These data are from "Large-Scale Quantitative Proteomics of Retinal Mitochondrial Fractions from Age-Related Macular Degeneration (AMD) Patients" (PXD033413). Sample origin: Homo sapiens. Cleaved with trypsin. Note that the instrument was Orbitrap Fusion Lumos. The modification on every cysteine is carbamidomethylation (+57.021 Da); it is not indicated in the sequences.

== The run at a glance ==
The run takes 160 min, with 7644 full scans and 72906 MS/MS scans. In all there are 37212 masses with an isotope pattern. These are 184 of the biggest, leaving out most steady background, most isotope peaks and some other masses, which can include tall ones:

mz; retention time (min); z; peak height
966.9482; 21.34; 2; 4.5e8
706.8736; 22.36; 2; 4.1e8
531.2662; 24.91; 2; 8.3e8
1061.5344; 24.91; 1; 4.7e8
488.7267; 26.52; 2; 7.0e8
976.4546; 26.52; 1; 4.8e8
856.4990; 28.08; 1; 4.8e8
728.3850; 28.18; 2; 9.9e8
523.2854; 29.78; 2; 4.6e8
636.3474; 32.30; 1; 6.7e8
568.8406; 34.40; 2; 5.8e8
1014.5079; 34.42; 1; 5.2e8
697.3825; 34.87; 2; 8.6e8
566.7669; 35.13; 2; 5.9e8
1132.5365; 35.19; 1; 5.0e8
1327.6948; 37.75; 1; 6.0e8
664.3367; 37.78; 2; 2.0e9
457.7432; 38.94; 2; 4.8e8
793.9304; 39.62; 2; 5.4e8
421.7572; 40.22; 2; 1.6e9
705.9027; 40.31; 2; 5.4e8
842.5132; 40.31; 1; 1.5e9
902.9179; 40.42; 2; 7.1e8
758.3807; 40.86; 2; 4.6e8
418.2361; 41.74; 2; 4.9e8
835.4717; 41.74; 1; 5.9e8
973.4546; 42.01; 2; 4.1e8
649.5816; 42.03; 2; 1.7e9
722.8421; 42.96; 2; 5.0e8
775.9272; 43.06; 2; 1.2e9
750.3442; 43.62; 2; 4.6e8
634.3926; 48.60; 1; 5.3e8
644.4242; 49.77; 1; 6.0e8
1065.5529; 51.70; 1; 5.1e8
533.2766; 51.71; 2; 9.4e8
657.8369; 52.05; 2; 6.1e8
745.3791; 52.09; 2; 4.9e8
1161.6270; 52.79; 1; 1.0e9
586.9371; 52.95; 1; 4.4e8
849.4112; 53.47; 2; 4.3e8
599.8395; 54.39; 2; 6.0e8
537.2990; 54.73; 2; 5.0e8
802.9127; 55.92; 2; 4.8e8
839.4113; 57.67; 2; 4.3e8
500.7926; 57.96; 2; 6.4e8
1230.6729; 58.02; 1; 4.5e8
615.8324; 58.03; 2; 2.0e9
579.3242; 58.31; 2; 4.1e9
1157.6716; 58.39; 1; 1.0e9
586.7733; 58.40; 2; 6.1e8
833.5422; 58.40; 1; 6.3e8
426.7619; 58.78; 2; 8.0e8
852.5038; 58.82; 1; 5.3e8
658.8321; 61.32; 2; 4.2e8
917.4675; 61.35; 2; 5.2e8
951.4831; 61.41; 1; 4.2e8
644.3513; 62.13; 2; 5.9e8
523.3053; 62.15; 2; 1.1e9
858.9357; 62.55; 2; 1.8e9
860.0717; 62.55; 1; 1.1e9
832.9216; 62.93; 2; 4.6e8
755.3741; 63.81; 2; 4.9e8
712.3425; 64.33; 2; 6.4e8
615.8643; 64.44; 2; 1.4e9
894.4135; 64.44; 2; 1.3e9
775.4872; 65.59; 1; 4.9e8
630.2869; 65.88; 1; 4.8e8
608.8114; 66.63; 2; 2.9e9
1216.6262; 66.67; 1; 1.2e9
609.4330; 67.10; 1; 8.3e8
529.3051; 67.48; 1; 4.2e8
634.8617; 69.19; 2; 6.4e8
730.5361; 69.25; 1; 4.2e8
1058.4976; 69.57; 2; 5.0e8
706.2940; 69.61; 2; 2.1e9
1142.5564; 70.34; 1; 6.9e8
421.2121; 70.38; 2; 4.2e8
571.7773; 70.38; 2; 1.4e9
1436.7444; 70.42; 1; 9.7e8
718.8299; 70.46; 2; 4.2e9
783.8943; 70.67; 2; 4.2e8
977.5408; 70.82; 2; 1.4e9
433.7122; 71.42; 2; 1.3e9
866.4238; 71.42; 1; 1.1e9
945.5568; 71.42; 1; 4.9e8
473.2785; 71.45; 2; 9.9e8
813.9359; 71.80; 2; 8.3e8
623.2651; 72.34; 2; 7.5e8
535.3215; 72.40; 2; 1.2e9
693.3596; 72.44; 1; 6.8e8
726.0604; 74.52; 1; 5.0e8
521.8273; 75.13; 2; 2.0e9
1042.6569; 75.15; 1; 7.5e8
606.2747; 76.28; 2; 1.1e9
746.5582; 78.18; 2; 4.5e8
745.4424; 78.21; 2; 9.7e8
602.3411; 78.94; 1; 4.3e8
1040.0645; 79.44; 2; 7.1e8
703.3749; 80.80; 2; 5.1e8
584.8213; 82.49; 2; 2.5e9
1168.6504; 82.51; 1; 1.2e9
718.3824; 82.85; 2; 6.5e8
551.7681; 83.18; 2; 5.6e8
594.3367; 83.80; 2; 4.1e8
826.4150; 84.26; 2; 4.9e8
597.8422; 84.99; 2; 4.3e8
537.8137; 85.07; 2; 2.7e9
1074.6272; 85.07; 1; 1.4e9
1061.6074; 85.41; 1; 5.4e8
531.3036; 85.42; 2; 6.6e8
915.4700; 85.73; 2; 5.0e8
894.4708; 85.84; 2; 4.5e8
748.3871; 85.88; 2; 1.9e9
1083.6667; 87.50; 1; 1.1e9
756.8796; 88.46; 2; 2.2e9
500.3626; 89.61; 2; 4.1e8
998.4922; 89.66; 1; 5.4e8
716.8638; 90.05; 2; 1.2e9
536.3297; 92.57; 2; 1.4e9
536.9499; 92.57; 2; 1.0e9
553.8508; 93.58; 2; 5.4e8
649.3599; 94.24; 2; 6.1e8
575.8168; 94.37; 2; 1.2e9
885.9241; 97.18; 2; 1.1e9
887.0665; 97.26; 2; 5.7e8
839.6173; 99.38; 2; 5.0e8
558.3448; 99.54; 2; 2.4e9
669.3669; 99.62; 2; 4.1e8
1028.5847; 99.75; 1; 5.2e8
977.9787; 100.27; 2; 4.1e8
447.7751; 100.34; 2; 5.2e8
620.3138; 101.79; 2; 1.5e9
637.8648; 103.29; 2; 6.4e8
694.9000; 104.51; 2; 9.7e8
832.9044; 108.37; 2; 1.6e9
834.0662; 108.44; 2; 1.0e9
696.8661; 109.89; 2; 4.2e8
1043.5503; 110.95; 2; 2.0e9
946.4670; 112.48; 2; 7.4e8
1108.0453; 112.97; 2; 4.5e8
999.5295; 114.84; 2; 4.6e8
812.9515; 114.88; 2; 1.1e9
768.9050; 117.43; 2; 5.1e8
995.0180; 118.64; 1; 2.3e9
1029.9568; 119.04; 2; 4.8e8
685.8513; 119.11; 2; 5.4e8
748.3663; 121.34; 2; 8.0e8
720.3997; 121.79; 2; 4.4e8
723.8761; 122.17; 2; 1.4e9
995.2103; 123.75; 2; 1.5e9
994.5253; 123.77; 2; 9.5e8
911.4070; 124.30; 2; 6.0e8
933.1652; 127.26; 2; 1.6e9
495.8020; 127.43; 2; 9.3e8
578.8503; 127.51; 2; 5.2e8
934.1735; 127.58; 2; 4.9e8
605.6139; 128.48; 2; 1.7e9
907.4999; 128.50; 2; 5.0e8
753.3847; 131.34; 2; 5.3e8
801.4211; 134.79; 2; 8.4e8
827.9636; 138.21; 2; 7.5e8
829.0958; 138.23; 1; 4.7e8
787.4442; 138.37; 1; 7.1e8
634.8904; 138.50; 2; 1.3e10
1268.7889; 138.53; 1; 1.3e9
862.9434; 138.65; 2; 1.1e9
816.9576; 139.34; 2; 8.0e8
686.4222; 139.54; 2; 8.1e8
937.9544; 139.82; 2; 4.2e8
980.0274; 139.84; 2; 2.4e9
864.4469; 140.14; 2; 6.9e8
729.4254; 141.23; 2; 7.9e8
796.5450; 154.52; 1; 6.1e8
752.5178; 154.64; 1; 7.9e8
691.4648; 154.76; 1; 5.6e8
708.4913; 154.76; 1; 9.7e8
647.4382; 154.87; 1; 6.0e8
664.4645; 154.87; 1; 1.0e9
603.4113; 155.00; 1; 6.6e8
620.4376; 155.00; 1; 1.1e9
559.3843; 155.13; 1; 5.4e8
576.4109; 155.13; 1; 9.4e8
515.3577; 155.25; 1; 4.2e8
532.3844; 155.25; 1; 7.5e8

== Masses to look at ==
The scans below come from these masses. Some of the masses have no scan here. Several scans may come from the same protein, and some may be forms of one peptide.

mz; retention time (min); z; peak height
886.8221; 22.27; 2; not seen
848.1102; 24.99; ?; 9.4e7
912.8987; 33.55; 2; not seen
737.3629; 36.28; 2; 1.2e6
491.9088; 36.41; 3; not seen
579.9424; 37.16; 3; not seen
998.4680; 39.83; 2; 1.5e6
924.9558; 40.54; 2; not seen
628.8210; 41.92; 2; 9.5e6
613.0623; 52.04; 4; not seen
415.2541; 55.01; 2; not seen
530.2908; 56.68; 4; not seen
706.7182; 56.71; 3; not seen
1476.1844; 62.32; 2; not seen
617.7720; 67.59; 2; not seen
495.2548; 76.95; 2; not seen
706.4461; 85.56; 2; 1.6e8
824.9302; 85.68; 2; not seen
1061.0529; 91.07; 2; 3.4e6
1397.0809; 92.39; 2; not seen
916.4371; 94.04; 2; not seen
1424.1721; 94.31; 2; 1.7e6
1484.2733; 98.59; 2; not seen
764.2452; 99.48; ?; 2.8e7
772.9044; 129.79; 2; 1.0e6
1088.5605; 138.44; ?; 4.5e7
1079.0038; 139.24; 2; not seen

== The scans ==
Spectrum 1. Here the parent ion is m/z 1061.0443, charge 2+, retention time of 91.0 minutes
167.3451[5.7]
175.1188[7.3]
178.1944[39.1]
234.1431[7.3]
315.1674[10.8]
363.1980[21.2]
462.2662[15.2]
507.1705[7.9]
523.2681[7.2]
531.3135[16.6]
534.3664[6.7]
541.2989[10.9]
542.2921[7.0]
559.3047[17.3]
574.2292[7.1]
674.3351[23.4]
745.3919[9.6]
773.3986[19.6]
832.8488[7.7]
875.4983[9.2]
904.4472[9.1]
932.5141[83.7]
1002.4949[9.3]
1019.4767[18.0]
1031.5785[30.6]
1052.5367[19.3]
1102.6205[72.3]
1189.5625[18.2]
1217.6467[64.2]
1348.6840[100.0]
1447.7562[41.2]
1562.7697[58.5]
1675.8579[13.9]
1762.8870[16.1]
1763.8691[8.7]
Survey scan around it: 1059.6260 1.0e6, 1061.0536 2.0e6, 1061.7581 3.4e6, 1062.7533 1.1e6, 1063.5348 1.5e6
Peak labels:
mz,ion
175.1188,y1
363.1980,y3
462.2662,y4
875.4983,y8
932.5141,y9
1031.5785,y10
1102.6205,y11
1217.6467,y12
1348.6840,y13
1447.7562,y14
1562.7697,y15
1675.8579,y16
1762.8870,y17
559.3047,b5
674.3351,b6
773.3986,b7
904.4472,b8
1019.4767,b9
1189.5625,b11
541.2989,b5-H2O
542.2921,b5-NH3
531.3135,a5
1052.5367,precursor-NH3(2+)
315.1674,int. SNI
Putative peptide: KTESIDVMDAVGSNIVVSTR
Confidence: 99%
Protein: NADH-ubiquinone oxidoreductase 75 kDa subunit, mitochondrial (NDUFS1, P28331)

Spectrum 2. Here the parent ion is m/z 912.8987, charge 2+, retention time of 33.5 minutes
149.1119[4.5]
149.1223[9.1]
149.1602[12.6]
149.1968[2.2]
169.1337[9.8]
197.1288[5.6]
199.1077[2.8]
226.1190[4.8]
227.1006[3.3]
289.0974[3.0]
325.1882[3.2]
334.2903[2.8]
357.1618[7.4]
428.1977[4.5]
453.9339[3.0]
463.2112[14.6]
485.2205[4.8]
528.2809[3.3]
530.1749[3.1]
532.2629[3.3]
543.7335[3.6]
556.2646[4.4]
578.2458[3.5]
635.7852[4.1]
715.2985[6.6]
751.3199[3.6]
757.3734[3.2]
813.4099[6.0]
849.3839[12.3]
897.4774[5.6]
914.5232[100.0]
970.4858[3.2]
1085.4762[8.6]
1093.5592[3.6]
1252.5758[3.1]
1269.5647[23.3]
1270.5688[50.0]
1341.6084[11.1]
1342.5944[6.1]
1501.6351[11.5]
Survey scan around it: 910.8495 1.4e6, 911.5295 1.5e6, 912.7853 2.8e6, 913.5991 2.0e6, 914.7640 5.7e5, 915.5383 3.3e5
Peak labels:
mz,ion
463.2112,y4
578.2458,y5
715.2985,y6
1085.4762,y9
1269.5647,y11
226.1190,b3
325.1882,b4
485.2205,b5
556.2646,b6
Putative peptide: GAPVCAPSPCLHDGACR
Confidence: 99%
Protein: Protein crumbs homolog 2 (CRB2, Q5IJ48)

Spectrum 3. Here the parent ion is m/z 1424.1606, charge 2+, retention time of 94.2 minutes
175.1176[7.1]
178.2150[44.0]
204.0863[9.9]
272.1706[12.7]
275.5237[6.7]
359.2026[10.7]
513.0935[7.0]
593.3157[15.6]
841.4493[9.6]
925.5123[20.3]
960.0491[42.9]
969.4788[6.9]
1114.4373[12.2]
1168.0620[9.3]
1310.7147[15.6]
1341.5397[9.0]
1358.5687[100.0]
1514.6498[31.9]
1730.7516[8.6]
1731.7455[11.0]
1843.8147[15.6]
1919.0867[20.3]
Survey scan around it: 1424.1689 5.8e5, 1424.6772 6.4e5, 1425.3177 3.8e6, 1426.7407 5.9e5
Peak labels:
mz,ion
175.1176,y1
272.1706,y2
359.2026,y3
593.3157,y5
1114.4373,y9
1358.5687,y11
1514.6498,y13
1730.7516,y15
1843.8147,y16
841.4493,b8
1341.5397,y11-NH3
1731.7455,y15 iso1
Putative peptide: IQSNVEGLYLTDGVPFSCCNPHSPR
Confidence: 90%
Protein: Rod outer segment membrane protein 1 (ROM1, Q03395)

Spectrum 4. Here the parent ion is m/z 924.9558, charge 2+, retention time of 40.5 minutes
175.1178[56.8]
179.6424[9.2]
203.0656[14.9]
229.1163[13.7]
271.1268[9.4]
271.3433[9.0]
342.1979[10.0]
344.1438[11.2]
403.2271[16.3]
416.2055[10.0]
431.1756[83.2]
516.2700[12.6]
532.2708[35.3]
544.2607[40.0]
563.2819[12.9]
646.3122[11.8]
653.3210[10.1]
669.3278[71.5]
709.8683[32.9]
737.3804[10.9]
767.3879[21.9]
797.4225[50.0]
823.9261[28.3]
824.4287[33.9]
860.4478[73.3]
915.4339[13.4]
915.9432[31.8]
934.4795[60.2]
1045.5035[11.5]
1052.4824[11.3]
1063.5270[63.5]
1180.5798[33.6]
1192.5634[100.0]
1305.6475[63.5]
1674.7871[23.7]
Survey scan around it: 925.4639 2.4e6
Peak labels:
mz,ion
175.1178,y1
403.2271,y3
532.2708,y4
669.3278,y5
797.4225,y6
934.4795,y7
1063.5270,y8
1192.5634,y9
1305.6475,y10
653.3210,y10(2+)
709.8683,y11(2+)
767.3879,y12(2+)
823.9261,y13(2+)
203.0656,b2
431.1756,b4
544.2607,b5
915.4339,b8
1052.4824,b9
1180.5798,b10
1674.7871,b14
1045.5035,y8-H2O
915.9432,precursor-H2O(2+)
229.1163,int. DI
342.1979,int. IDL
344.1438,int. DID
824.4287,y13(2+) iso1
Putative peptide: SDIDLLEEHKHELDR
Confidence: 99%
Protein: Disheveled-associated activator of morphogenesis 1 (DAAM1, Q9Y4D1)

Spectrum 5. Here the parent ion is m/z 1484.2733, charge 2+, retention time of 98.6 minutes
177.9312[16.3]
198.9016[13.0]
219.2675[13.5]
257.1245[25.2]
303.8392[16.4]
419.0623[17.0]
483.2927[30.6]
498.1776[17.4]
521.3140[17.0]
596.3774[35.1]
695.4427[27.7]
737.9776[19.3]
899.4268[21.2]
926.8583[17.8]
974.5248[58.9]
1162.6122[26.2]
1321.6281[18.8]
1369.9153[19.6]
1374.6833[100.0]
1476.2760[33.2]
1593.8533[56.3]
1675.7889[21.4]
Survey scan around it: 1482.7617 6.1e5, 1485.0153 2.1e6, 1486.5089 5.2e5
Peak labels:
mz,ion
521.3140,y4
974.5248,y8
1162.6122,y10
1374.6833,y12
483.2927,b4
596.3774,b5
695.4427,b6
1593.8533,b14
257.1245,int. QQ
Putative peptide: IIQQIVIQNDKGQDPDSTPLENFNIK
Confidence: 90%
Protein: Disheveled-associated activator of morphogenesis 1 (DAAM1, Q9Y4D1)

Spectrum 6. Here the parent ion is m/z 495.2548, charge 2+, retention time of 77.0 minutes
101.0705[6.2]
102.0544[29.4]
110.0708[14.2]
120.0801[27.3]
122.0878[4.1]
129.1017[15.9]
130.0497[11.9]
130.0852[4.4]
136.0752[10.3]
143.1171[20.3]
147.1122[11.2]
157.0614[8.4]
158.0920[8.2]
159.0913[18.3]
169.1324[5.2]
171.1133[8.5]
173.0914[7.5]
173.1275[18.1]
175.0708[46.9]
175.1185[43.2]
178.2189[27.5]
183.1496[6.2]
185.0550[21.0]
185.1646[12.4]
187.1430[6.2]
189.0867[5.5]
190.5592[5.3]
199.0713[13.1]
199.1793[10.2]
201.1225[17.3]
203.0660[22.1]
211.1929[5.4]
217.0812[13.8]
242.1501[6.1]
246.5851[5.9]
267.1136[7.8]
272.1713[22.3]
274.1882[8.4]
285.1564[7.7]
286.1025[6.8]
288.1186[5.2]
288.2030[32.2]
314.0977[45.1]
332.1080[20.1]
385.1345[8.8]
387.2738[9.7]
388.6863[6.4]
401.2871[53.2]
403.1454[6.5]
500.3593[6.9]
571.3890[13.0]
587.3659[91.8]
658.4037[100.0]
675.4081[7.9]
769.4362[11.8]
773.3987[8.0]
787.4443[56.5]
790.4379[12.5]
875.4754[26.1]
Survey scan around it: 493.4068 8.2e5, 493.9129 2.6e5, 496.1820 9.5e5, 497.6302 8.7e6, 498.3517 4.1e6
Peak labels:
mz,ion
175.1185,y1
288.2030,y2
401.2871,y3
587.3659,y4
658.4037,y5
787.4443,y6
203.0660,b2
332.1080,b3
403.1454,b4
158.0920,y1-NH3
769.4362,y6-H2O
185.0550,b2-H2O
314.0977,b3-H2O
385.1345,b4-H2O
175.0708,a2
189.0867,int. SE-CO
199.0713,int. SE-H2O
217.0812,int. SE
288.1186,int. SEA
102.0544,immonium E
159.0913,immonium W
Putative peptide: DSEAWLLR
Confidence: 99%
Protein: Protein crumbs homolog 2 (CRB2, Q5IJ48)

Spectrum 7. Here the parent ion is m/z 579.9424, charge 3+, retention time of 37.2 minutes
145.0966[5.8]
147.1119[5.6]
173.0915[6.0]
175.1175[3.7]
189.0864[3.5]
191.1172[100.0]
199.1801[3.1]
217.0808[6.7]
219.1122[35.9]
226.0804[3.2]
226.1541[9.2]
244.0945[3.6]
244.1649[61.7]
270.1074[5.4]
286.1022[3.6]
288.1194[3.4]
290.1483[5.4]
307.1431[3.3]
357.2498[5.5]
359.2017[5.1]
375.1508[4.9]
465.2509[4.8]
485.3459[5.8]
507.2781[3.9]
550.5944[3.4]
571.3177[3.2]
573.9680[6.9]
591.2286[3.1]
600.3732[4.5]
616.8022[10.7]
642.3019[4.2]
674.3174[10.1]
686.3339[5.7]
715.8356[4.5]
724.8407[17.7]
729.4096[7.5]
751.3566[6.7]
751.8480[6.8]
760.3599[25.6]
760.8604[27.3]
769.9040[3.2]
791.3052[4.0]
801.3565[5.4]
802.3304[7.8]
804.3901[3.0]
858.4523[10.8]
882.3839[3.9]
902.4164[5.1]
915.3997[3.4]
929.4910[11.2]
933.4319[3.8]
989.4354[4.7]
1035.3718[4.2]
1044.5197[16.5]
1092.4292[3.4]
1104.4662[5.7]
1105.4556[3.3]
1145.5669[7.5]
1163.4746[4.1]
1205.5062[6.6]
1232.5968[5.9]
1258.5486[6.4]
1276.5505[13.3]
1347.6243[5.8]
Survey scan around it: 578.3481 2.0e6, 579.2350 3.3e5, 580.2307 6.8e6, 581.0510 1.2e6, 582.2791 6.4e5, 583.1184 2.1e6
Peak labels:
mz,ion
147.1119,y1
244.1649,y2
357.2498,y3
485.3459,y4
600.3732,y5
729.4096,y6
858.4523,y7
929.4910,y8
465.2509,y8(2+)
1044.5197,y9
1145.5669,y10
1232.5968,y11
616.8022,y11(2+)
1347.6243,y12
674.3174,y12(2+)
724.8407,y13(2+)
760.3599,y14(2+)
219.1122,b2
290.1483,b3
226.1541,y2-H2O
715.8356,y13-H2O(2+)
751.3566,y14-H2O(2+)
751.8480,y14-NH3(2+)
191.1172,a2
145.0966,int. AT-CO
173.0915,int. AT
189.0864,int. ST
217.0808,int. TD
270.1074,int. ATD-H2O
288.1194,int. ATD
375.1508,int. ATDS
760.8604,y14(2+) iso1
Putative peptide: AFATDSTDAEEDKIPK
Confidence: 99%
Protein: S-arrestin (SAG, P10523)

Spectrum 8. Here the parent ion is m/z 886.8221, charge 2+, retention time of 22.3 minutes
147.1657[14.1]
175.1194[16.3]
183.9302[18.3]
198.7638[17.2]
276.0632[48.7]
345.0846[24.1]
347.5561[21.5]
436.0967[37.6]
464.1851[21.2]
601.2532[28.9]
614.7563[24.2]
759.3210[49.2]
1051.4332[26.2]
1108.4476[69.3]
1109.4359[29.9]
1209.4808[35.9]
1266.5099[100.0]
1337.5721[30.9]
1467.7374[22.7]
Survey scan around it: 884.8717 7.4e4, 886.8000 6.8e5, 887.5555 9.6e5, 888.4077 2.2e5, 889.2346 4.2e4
Peak labels:
mz,ion
175.1194,y1
464.1851,y3
601.2532,y4
759.3210,y6
1051.4332,y8
1108.4476,y9
1209.4808,y10
1266.5099,y11
1337.5721,y12
276.0632,b2
436.0967,b3
Putative peptide: CDCAGTGYEGTHCER
Confidence: 99%
Protein: Protein crumbs homolog 2 (CRB2, Q5IJ48)

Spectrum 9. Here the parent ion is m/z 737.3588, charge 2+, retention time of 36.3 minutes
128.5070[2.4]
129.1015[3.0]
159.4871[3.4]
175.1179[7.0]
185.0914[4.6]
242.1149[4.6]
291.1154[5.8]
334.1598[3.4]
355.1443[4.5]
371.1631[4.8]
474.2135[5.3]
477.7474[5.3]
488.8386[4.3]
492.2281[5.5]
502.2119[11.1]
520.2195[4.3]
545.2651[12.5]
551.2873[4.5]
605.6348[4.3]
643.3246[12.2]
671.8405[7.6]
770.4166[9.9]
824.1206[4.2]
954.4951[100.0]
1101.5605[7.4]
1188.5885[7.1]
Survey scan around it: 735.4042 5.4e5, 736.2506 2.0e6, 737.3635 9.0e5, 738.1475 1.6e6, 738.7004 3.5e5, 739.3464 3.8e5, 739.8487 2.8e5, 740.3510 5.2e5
Peak labels:
mz,ion
175.1179,y1
545.2651,y5
770.4166,y7
954.4951,y9
477.7474,y9(2+)
1101.5605,y10
551.2873,y10(2+)
1188.5885,y11
643.3246,y12(2+)
671.8405,y13(2+)
520.2195,b5
355.1443,b4-H2O
502.2119,b5-H2O
492.2281,a5
185.0914,int. PS
Putative peptide: MGPSFPSPKPGSER
Confidence: 99%
Protein: Nectin-2 (NECTIN2, Q92692)

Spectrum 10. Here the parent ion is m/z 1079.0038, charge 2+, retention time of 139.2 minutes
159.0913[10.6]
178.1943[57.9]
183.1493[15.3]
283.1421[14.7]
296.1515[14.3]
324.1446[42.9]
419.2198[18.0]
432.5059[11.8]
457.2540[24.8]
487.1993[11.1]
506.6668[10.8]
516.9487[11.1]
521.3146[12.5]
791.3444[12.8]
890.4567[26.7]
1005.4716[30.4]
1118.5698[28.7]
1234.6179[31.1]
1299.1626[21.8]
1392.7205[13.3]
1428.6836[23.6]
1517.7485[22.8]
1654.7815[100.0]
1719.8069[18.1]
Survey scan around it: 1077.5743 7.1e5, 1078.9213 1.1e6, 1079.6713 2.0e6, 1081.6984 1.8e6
Peak labels:
mz,ion
890.4567,y8
1005.4716,y9
1118.5698,y10
1428.6836,y12
1654.7815,y14
159.0913,immonium W
Putative peptide: GATSWPEFYIDQLNSMAAR
Confidence: 90%
Protein: Disheveled-associated activator of morphogenesis 1 (DAAM1, Q9Y4D1)

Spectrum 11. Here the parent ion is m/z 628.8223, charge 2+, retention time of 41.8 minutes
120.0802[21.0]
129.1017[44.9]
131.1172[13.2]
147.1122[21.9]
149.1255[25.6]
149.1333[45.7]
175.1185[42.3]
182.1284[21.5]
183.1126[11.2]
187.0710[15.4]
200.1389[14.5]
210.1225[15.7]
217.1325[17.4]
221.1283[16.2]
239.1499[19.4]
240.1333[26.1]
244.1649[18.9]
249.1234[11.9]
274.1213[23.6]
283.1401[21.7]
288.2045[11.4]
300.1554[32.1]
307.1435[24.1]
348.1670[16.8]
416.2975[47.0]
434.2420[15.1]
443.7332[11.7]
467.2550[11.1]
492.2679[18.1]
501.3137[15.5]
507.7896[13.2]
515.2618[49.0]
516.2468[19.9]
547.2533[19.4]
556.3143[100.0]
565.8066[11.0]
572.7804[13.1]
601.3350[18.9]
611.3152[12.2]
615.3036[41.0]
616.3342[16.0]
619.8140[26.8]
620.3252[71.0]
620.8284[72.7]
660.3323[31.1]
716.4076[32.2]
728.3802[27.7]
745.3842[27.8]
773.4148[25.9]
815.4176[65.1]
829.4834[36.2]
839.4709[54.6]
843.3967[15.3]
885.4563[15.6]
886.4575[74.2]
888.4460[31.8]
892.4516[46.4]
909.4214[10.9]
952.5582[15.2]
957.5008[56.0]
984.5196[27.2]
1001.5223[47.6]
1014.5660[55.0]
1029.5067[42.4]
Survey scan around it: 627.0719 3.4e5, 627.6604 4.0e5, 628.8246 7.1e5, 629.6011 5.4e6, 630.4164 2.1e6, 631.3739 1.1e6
Peak labels:
mz,ion
175.1185,y1
615.3036,y5
728.3802,y6
815.4176,y7
886.4575,y8
443.7332,y8(2+)
957.5008,y9
187.0710,b2
300.1554,b3
619.8140,precursor-H2O(2+)
Putative peptide: GEIAASIATHMR
Confidence: 98%
Protein: Protein SCO1 homolog, mitochondrial (SCO1, O75880)
Probable co-eluting peptide: QVHFEDNLVR (2+, m/z 628.82): y4 501.3137, y6 745.3842, y7 892.4516, y8 1029.5067

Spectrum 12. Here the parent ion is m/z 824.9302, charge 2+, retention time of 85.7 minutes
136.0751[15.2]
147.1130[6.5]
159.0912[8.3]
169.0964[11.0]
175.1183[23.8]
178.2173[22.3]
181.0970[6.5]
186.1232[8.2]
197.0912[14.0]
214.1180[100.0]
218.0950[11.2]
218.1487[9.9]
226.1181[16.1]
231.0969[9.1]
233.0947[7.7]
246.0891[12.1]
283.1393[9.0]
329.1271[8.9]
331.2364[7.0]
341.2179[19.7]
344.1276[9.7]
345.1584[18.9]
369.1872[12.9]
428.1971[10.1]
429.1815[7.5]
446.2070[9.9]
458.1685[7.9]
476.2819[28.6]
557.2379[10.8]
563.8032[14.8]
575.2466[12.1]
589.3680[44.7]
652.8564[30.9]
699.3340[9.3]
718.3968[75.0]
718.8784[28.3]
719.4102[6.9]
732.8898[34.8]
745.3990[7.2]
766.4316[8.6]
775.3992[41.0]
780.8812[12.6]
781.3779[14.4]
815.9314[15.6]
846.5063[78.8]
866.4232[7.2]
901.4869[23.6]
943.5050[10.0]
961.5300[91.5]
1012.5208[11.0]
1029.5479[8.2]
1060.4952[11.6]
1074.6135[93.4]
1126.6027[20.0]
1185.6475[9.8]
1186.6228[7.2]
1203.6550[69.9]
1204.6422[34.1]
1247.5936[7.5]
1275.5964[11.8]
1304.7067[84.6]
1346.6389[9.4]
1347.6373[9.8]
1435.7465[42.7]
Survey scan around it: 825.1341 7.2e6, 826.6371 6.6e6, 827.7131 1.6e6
Peak labels:
mz,ion
175.1183,y1
476.2819,y4
589.3680,y5
846.5063,y7
961.5300,y8
1074.6135,y9
1203.6550,y10
1304.7067,y11
652.8564,y11(2+)
1435.7465,y12
775.3992,y13(2+)
214.1180,b2
345.1584,b3
446.2070,b4
575.2466,b5
1060.4952,b9
1185.6475,y10-H2O
1186.6228,y10-NH3
197.0912,b2-NH3
428.1971,b4-H2O
429.1815,b4-NH3
557.2379,b5-H2O
186.1232,a2
815.9314,precursor-H2O(2+)
218.0950,int. NM-CO
231.0969,int. TE
233.0947,int. MT
246.0891,int. NM
Putative peptide: VNMTELDKEISTLR
Confidence: 99%
Protein: Disheveled-associated activator of morphogenesis 1 (DAAM1, Q9Y4D1)

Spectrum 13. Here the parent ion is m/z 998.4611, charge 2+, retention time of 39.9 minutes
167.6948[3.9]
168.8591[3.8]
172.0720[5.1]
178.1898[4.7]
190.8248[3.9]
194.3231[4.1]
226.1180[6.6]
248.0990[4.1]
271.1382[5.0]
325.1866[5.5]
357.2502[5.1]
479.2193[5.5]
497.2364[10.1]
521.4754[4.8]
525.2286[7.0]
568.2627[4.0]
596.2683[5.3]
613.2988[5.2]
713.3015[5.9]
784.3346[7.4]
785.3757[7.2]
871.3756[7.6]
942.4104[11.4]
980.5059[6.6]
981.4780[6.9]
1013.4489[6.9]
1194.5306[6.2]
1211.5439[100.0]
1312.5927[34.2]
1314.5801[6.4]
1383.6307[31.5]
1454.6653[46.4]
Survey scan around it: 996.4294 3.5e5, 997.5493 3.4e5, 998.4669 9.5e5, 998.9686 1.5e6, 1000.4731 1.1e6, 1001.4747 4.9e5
Peak labels:
mz,ion
713.3015,y5
784.3346,y6
871.3756,y7
942.4104,y8
1013.4489,y9
1211.5439,y11
1312.5927,y12
1383.6307,y13
1454.6653,y14
172.0720,b2
271.1382,b3
613.2988,b7
785.3757,b9
1194.5306,y11-NH3
525.2286,b6-NH3
596.2683,b7-NH3
Putative peptide: GNVDGVAATPTAASASCQYR
Confidence: 99%
Protein: Protein ARV1 (ARV1, Q9H2C2)

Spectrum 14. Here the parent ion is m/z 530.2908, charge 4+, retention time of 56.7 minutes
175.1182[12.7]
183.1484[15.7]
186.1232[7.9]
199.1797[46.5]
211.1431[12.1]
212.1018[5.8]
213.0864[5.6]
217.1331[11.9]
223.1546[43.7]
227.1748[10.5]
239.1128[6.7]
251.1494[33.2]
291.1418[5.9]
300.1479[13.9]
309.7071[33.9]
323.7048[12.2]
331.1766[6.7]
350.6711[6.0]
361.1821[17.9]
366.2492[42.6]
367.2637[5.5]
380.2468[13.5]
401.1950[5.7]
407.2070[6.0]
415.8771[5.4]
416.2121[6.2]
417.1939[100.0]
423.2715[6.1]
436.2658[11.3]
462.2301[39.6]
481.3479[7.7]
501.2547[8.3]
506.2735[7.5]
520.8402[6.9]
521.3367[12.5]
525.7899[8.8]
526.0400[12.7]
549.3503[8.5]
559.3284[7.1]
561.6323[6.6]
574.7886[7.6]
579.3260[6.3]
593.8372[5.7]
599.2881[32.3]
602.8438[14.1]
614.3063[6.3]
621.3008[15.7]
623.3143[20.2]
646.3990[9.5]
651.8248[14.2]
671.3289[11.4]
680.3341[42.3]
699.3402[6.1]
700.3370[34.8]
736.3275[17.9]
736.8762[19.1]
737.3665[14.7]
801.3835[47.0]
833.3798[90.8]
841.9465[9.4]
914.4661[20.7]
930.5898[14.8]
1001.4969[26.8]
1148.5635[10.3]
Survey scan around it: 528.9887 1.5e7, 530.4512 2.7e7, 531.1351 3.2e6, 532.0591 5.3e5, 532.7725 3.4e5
Peak labels:
mz,ion
175.1182,y1
361.1821,y3
462.2301,y4
599.2881,y5
300.1479,y5(2+)
700.3370,y6
350.6711,y6(2+)
801.3835,y7
401.1950,y7(2+)
914.4661,y8
1001.4969,y9
501.2547,y9(2+)
1148.5635,y10
574.7886,y10(2+)
623.3143,y11(2+)
415.8771,y11(3+)
651.8248,y12(2+)
680.3341,y13(2+)
736.8762,y14(2+)
841.9465,y16(2+)
561.6323,y16(3+)
251.1494,b2
436.2658,b4
646.3990,b6
323.7048,b6(2+)
380.2468,b7(2+)
559.3284,b11(2+)
602.8438,b12(2+)
291.1418,y5-H2O(2+)
614.3063,y11-H2O(2+)
671.3289,y13-H2O(2+)
593.8372,b12-H2O(2+)
223.1546,a2
525.7899,precursor-H2O(4+)
183.1484,int. PL-CO
186.1232,int. GK
199.1797,int. LL-CO
211.1431,int. PL
212.1018,int. GGP
227.1748,int. LL
239.1128,int. TH
416.2121,y11(3+) iso1
526.0400,precursor-H2O(4+) iso1
Putative peptide: HIGKPLLGGPFSLTTHTGER
Confidence: 99%
Protein: Protein SCO1 homolog, mitochondrial (SCO1, O75880)

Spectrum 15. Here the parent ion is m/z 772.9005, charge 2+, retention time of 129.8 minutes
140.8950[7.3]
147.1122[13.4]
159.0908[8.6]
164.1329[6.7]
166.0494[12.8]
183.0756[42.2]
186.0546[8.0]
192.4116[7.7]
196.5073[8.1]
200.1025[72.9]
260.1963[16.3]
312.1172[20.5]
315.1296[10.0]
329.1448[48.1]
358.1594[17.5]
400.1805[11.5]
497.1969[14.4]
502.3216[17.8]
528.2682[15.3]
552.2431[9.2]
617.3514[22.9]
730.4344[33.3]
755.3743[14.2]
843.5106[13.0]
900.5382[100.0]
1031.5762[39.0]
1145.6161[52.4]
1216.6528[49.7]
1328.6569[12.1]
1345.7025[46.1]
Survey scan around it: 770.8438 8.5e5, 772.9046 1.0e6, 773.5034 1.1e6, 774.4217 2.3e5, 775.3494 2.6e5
Peak labels:
mz,ion
147.1122,y1
260.1963,y2
502.3216,y4
617.3514,y5
730.4344,y6
843.5106,y7
900.5382,y8
1031.5762,y9
1145.6161,y10
1216.6528,y11
1345.7025,y12
200.1025,b2
329.1448,b3
400.1805,b4
183.0756,b2-NH3
312.1172,b3-NH3
497.1969,b5-NH3
315.1296,int. EAN
358.1594,int. LDE
Putative peptide: AQEANMGLLDEILK
Confidence: 99%
Protein: Alpha-aminoadipic semialdehyde synthase, mitochondrial (AASS, Q9UDR5)

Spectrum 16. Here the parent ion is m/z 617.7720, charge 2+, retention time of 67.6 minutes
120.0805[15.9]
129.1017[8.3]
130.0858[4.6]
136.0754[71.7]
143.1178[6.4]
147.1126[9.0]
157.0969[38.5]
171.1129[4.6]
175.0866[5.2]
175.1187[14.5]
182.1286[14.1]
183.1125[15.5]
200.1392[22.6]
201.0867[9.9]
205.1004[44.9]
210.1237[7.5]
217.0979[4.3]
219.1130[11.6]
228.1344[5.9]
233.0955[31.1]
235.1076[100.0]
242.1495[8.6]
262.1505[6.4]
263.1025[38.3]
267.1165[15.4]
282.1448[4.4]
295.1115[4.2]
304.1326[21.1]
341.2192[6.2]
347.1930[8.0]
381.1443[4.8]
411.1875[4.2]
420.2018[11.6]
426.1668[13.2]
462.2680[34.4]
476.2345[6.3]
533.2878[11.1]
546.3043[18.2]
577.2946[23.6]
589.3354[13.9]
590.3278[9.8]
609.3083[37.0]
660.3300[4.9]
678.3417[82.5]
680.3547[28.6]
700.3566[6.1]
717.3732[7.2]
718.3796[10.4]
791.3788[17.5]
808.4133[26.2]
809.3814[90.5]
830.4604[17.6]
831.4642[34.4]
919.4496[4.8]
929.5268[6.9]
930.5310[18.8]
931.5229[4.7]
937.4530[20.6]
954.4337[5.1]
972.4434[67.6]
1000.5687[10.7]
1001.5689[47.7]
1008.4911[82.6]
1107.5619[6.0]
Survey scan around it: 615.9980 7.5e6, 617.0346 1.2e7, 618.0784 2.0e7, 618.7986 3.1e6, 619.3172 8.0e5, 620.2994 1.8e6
Peak labels:
mz,ion
175.1187,y1
262.1505,y2
462.2680,y4
577.2946,y5
678.3417,y6
809.3814,y7
972.4434,y8
263.1025,b2
426.1668,b3
660.3300,y6-H2O
791.3788,y7-H2O
954.4337,y8-H2O
235.1076,a2
267.1165,int. YM-CO
295.1115,int. YM
120.0805,immonium F
136.0754,immonium Y
Putative peptide: DFYMTDSISR
Confidence: 99%
Protein: NADH-ubiquinone oxidoreductase 75 kDa subunit, mitochondrial (NDUFS1, P28331)
Probable co-eluting peptide: TMAVLQIEAEK (2+, m/z 616.83): y1 147.1126, b2 233.0955, b3 304.1326, y3 347.1930, y4 476.2345, y6 717.3732, y7 830.4604, y8 929.5268, y9 1000.5687

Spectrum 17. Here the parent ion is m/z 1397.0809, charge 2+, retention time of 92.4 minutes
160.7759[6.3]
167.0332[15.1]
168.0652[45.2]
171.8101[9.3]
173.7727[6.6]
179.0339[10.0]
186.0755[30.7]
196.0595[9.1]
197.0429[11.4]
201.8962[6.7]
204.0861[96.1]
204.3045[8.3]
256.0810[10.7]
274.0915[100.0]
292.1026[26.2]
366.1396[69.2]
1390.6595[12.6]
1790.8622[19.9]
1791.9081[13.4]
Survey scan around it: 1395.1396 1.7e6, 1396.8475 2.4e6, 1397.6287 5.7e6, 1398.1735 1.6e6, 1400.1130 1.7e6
Peak labels: -
Putative peptide: no reliable match

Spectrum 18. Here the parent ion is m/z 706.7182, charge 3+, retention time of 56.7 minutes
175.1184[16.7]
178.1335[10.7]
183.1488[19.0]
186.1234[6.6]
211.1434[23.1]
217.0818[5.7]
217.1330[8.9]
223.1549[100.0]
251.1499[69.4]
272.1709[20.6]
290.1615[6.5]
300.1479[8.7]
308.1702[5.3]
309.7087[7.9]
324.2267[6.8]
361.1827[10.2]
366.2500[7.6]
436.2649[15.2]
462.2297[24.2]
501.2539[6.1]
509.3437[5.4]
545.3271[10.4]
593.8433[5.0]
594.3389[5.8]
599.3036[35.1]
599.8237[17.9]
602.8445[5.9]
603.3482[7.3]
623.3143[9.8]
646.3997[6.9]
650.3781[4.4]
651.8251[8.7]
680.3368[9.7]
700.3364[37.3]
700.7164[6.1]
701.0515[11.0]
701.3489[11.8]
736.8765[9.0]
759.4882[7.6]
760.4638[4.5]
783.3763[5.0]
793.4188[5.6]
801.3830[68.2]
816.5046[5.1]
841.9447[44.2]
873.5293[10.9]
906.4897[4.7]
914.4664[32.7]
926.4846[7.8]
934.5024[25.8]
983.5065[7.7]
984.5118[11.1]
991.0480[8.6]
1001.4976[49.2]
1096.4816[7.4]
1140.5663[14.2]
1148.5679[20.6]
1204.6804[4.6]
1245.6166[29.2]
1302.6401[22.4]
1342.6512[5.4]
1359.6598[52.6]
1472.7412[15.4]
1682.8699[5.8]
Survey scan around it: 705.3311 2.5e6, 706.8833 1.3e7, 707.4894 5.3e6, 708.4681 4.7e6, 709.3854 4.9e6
The same neutral mass as scan 14, in a different charge state and at about the same time. Shared peaks include scan 14's y9, y9(2+), y10, y11(2+), y12(2+), y13(2+), y14(2+) and y16(2+).
Peak labels:
mz,ion
175.1184,y1
361.1827,y3
462.2297,y4
300.1479,y5(2+)
700.3364,y6
801.3830,y7
914.4664,y8
1001.4976,y9
501.2539,y9(2+)
1148.5679,y10
1245.6166,y11
623.3143,y11(2+)
1302.6401,y12
651.8251,y12(2+)
1359.6598,y13
680.3368,y13(2+)
1472.7412,y14
736.8765,y14(2+)
793.4188,y15(2+)
1682.8699,y16
841.9447,y16(2+)
934.5024,y18(2+)
991.0480,y19(2+)
251.1499,b2
308.1702,b3
436.2649,b4
646.3997,b6
759.4882,b7
816.5046,b8
873.5293,b9
1204.6804,b12
602.8445,b12(2+)
783.3763,y7-H2O
290.1615,b3-H2O
593.8433,b12-H2O(2+)
650.3781,b13-H2O(2+)
223.1549,a2
700.7164,precursor-H2O(3+)
183.1488,int. PL-CO
186.1234,int. GK
211.1434,int. PL
324.2267,int. PLL
603.3482,b12(2+) iso1
701.0515,precursor-H2O(3+) iso1
Putative peptide: HIGKPLLGGPFSLTTHTGER
Confidence: 99%
Protein: Protein SCO1 homolog, mitochondrial (SCO1, O75880)

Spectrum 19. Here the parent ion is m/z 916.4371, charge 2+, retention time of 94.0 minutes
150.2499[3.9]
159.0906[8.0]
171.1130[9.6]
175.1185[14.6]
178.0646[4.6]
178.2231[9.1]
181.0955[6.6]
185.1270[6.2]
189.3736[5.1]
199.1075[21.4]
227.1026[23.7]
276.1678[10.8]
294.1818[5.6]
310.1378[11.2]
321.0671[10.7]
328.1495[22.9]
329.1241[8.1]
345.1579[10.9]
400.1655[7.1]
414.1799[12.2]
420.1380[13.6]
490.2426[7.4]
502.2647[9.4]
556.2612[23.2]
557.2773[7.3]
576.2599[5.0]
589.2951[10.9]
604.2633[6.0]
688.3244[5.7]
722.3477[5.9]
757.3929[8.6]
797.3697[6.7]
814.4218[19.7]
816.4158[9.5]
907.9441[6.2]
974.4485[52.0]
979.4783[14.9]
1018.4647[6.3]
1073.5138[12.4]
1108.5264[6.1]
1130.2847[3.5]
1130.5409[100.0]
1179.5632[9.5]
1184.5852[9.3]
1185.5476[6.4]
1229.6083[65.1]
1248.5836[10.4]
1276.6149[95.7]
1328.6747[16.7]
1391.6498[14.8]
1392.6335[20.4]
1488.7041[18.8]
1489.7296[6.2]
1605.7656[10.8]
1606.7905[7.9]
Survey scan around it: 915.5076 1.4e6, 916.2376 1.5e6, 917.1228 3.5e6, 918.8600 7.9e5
Peak labels:
mz,ion
175.1185,y1
276.1678,y2
502.2647,y4
589.2951,y5
816.4158,y7
979.4783,y8
490.2426,y8(2+)
1108.5264,y9
1179.5632,y10
1276.6149,y11
1391.6498,y12
1605.7656,y14
227.1026,b2
328.1495,b3
556.2612,b5
310.1378,b3-H2O
199.1075,a2
Putative peptide: PETLDPAEYNISPETR
Confidence: 99%
Protein: NADH dehydrogenase [ubiquinone] 1 beta subcomplex subunit 4 (NDUFB4, O95168)

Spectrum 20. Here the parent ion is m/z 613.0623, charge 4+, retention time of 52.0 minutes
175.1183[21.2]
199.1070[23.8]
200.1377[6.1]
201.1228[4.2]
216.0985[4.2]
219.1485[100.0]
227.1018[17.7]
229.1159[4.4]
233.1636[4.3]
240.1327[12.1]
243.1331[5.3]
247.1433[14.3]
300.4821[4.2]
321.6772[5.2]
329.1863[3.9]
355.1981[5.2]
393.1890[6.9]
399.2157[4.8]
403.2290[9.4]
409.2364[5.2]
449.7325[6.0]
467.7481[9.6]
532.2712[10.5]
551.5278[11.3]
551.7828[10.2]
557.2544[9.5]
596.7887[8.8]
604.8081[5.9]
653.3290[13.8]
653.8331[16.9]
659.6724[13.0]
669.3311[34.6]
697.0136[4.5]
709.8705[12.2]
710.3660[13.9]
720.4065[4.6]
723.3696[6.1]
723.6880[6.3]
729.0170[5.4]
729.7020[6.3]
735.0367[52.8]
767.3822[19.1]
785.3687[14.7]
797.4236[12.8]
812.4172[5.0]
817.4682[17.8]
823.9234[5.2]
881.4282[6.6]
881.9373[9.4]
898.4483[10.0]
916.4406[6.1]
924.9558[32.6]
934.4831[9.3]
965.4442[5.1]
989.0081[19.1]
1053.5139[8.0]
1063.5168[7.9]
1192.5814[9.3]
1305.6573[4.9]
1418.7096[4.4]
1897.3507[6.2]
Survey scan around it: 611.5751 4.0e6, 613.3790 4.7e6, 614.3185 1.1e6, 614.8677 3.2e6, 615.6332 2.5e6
Relative to scan 4, this peptide measures about 600.32 Da heavier. Shared peaks include scan 4's y7, y8, y9, y10, y10(2+), y11(2+), y12(2+) and y13(2+).
Peak labels:
mz,ion
175.1183,y1
403.2290,y3
532.2712,y4
669.3311,y5
797.4236,y6
399.2157,y6(2+)
934.4831,y7
467.7481,y7(2+)
1063.5168,y8
1192.5814,y9
596.7887,y9(2+)
1305.6573,y10
653.3290,y10(2+)
709.8705,y11(2+)
767.3822,y12(2+)
823.9234,y13(2+)
881.4282,y14(2+)
924.9558,y15(2+)
989.0081,y16(2+)
659.6724,y16(3+)
1053.5139,y17(2+)
735.0367,y18(3+)
551.5278,y18(4+)
247.1433,b2
916.4406,y15-NH3(2+)
393.1890,b7-H2O(2+)
449.7325,b8-H2O(2+)
219.1485,a2
199.1070,int. PE-CO
201.1228,int. DI-CO
227.1018,int. PE
229.1159,int. DI
243.1331,int. LE
355.1981,int. PEK
557.2544,int. PEKSD
551.7828,y18(4+) iso1
653.8331,y10(2+) iso1
710.3660,y11(2+) iso1
881.9373,y14(2+) iso1
Putative peptide: FVPEKSDIDLLEEHKHELDR
Confidence: 99%
Protein: Disheveled-associated activator of morphogenesis 1 (DAAM1, Q9Y4D1)

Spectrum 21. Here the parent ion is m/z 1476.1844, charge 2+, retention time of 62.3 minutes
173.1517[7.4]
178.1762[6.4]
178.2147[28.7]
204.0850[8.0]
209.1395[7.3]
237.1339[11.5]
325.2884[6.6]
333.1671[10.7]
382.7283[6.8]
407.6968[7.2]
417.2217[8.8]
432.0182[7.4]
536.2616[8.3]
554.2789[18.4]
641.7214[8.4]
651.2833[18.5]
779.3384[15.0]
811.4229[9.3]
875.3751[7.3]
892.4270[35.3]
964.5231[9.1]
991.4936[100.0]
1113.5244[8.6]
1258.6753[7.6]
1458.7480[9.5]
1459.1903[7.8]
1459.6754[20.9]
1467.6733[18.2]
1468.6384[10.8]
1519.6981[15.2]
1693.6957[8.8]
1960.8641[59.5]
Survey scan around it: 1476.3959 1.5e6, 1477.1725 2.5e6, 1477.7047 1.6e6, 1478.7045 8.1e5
Peak labels:
mz,ion
417.2217,y4
554.2789,y5
811.4229,y8
1113.5244,y11
1693.6957,y16
1960.8641,y19
237.1339,b2
536.2616,b5
651.2833,b6
779.3384,b7
892.4270,b8
991.4936,b9
1258.6753,b12
333.1671,b3-H2O
209.1395,a2
1467.6733,precursor-NH3(2+)
Putative peptide: HVNGQDQIVPGLYACGEAACASVHGANR
Confidence: 90%
Protein: Succinate dehydrogenase [ubiquinone] flavoprotein subunit, mitochondrial (SDHA, P31040)

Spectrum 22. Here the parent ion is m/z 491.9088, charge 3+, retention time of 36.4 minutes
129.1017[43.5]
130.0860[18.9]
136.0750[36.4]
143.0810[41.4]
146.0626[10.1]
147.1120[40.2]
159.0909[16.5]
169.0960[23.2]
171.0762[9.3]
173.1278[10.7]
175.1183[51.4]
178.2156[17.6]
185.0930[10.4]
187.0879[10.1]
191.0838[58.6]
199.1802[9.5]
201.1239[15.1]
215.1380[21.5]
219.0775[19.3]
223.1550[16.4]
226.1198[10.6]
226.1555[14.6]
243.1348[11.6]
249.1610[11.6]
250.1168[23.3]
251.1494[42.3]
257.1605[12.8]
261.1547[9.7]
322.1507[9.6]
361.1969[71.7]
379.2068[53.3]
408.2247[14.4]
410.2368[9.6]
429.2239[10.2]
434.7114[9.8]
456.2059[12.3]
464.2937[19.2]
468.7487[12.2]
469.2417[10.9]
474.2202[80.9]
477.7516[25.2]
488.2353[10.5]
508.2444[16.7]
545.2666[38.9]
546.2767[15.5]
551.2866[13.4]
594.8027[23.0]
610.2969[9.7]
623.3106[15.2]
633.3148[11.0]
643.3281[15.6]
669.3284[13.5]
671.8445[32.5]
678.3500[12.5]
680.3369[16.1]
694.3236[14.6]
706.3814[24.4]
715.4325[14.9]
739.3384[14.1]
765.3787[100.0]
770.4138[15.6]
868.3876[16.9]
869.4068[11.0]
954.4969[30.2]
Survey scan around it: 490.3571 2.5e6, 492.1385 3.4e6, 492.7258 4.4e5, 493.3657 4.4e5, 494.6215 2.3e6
The same neutral mass as scan 9, at another charge and at about the same time. Shared peaks include that scan's y1, y5, y7, y9, y9(2+), y10(2+), y12(2+) and y13(2+).
Peak labels:
mz,ion
175.1183,y1
545.2666,y5
770.4138,y7
429.2239,y8(2+)
954.4969,y9
477.7516,y9(2+)
551.2866,y10(2+)
594.8027,y11(2+)
643.3281,y12(2+)
671.8445,y13(2+)
468.7487,y9-H2O(2+)
469.2417,y9-NH3(2+)
Putative peptide: MGPSFPSPKPGSER
Confidence: 99%
Protein: Nectin-2 (NECTIN2, Q92692)

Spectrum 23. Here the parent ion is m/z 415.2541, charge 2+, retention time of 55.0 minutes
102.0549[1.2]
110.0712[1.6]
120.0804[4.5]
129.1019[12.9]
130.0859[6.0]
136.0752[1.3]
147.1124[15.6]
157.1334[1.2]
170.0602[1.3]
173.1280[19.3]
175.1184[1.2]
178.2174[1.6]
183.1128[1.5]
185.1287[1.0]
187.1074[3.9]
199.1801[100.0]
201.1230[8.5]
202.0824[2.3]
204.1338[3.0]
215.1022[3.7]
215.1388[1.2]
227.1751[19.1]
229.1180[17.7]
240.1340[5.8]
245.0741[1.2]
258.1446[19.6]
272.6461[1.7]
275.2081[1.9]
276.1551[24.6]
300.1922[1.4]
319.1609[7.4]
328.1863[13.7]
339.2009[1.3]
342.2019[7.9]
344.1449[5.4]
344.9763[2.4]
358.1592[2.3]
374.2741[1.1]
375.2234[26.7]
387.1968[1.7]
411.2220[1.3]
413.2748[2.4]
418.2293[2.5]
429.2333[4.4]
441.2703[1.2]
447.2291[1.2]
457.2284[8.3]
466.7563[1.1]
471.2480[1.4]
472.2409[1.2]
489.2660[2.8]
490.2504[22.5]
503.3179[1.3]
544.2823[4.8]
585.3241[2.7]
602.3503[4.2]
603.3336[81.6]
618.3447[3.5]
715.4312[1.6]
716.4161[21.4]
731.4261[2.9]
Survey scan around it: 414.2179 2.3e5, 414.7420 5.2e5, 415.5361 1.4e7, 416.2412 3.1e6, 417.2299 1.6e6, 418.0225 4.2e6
Peak labels:
mz,ion
147.1124,y1
276.1551,y2
375.2234,y3
490.2504,y4
603.3336,y5
716.4161,y6
227.1751,b2
129.1019,y1-H2O
130.0859,y1-NH3
258.1446,y2-H2O
472.2409,y4-H2O
585.3241,y5-H2O
199.1801,a2
187.1074,int. DV-CO
201.1230,int. LD-CO
215.1022,int. DV
229.1180,int. LD
328.1863,int. LDV
342.2019,int. ILD
344.1449,int. DVE
441.2703,int. ILDV
457.2284,int. LDVE
102.0549,immonium E
Putative peptide: LILDVEK
Confidence: 99%
Protein: Synaptic vesicle membrane protein VAT-1 homolog-like (VAT1L, Q9HCJ6)

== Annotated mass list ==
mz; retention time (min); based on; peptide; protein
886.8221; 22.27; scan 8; CDCAGTGYEGTHCER; CRB2
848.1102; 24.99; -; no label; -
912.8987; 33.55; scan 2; GAPVCAPSPCLHDGACR; CRB2
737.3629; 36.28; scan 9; MGPSFPSPKPGSER; NECTIN2
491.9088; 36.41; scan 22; MGPSFPSPKPGSER; NECTIN2
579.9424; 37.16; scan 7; AFATDSTDAEEDKIPK; SAG
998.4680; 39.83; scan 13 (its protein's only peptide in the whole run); GNVDGVAATPTAASASCQYR; ARV1 (rests on one peptide)
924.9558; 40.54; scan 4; SDIDLLEEHKHELDR; DAAM1
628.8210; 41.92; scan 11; GEIAASIATHMR; SCO1
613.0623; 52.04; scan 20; FVPEKSDIDLLEEHKHELDR; DAAM1
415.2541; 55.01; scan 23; LILDVEK; VAT1L
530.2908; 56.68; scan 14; HIGKPLLGGPFSLTTHTGER; SCO1
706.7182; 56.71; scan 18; HIGKPLLGGPFSLTTHTGER; SCO1
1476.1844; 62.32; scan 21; HVNGQDQIVPGLYACGEAACASVHGANR; SDHA
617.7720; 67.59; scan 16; DFYMTDSISR; NDUFS1
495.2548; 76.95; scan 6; DSEAWLLR; CRB2
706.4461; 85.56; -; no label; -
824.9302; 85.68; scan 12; VNMTELDKEISTLR; DAAM1
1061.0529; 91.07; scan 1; KTESIDVMDAVGSNIVVSTR; NDUFS1
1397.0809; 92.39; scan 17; no label; -
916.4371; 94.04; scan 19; PETLDPAEYNISPETR; NDUFB4
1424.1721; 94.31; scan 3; IQSNVEGLYLTDGVPFSCCNPHSPR; ROM1
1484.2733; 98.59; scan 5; IIQQIVIQNDKGQDPDSTPLENFNIK; DAAM1
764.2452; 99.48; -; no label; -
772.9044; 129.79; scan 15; AQEANMGLLDEILK; AASS
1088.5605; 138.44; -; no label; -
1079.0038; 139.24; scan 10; GATSWPEFYIDQLNSMAAR; DAAM1

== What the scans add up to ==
- Scans 1 and 16: 2 peptides of NADH-ubiquinone oxidoreductase 75 kDa subunit, mitochondrial (NDUFS1, P28331). These scans cover residues 247-266 and 693-702 of its 727 residues.
- Scans 2, 6 and 8: 3 peptides of Protein crumbs homolog 2 (CRB2, Q5IJ48). These scans cover residues 208-222, 904-911 and 1056-1072 of its 1285 residues.
- Scans 4, 5, 10, 12 and 20: 5 peptides of Disheveled-associated activator of morphogenesis 1 (DAAM1, Q9Y4D1). These scans cover residues 98-116, 408-433, 734-753 and 887-900 of its 1078 residues.
- Scans 11, 14 and 18: 2 peptides of Protein SCO1 homolog, mitochondrial (SCO1, O75880). These scans cover residues 130-149 and 284-295 of its 301 residues.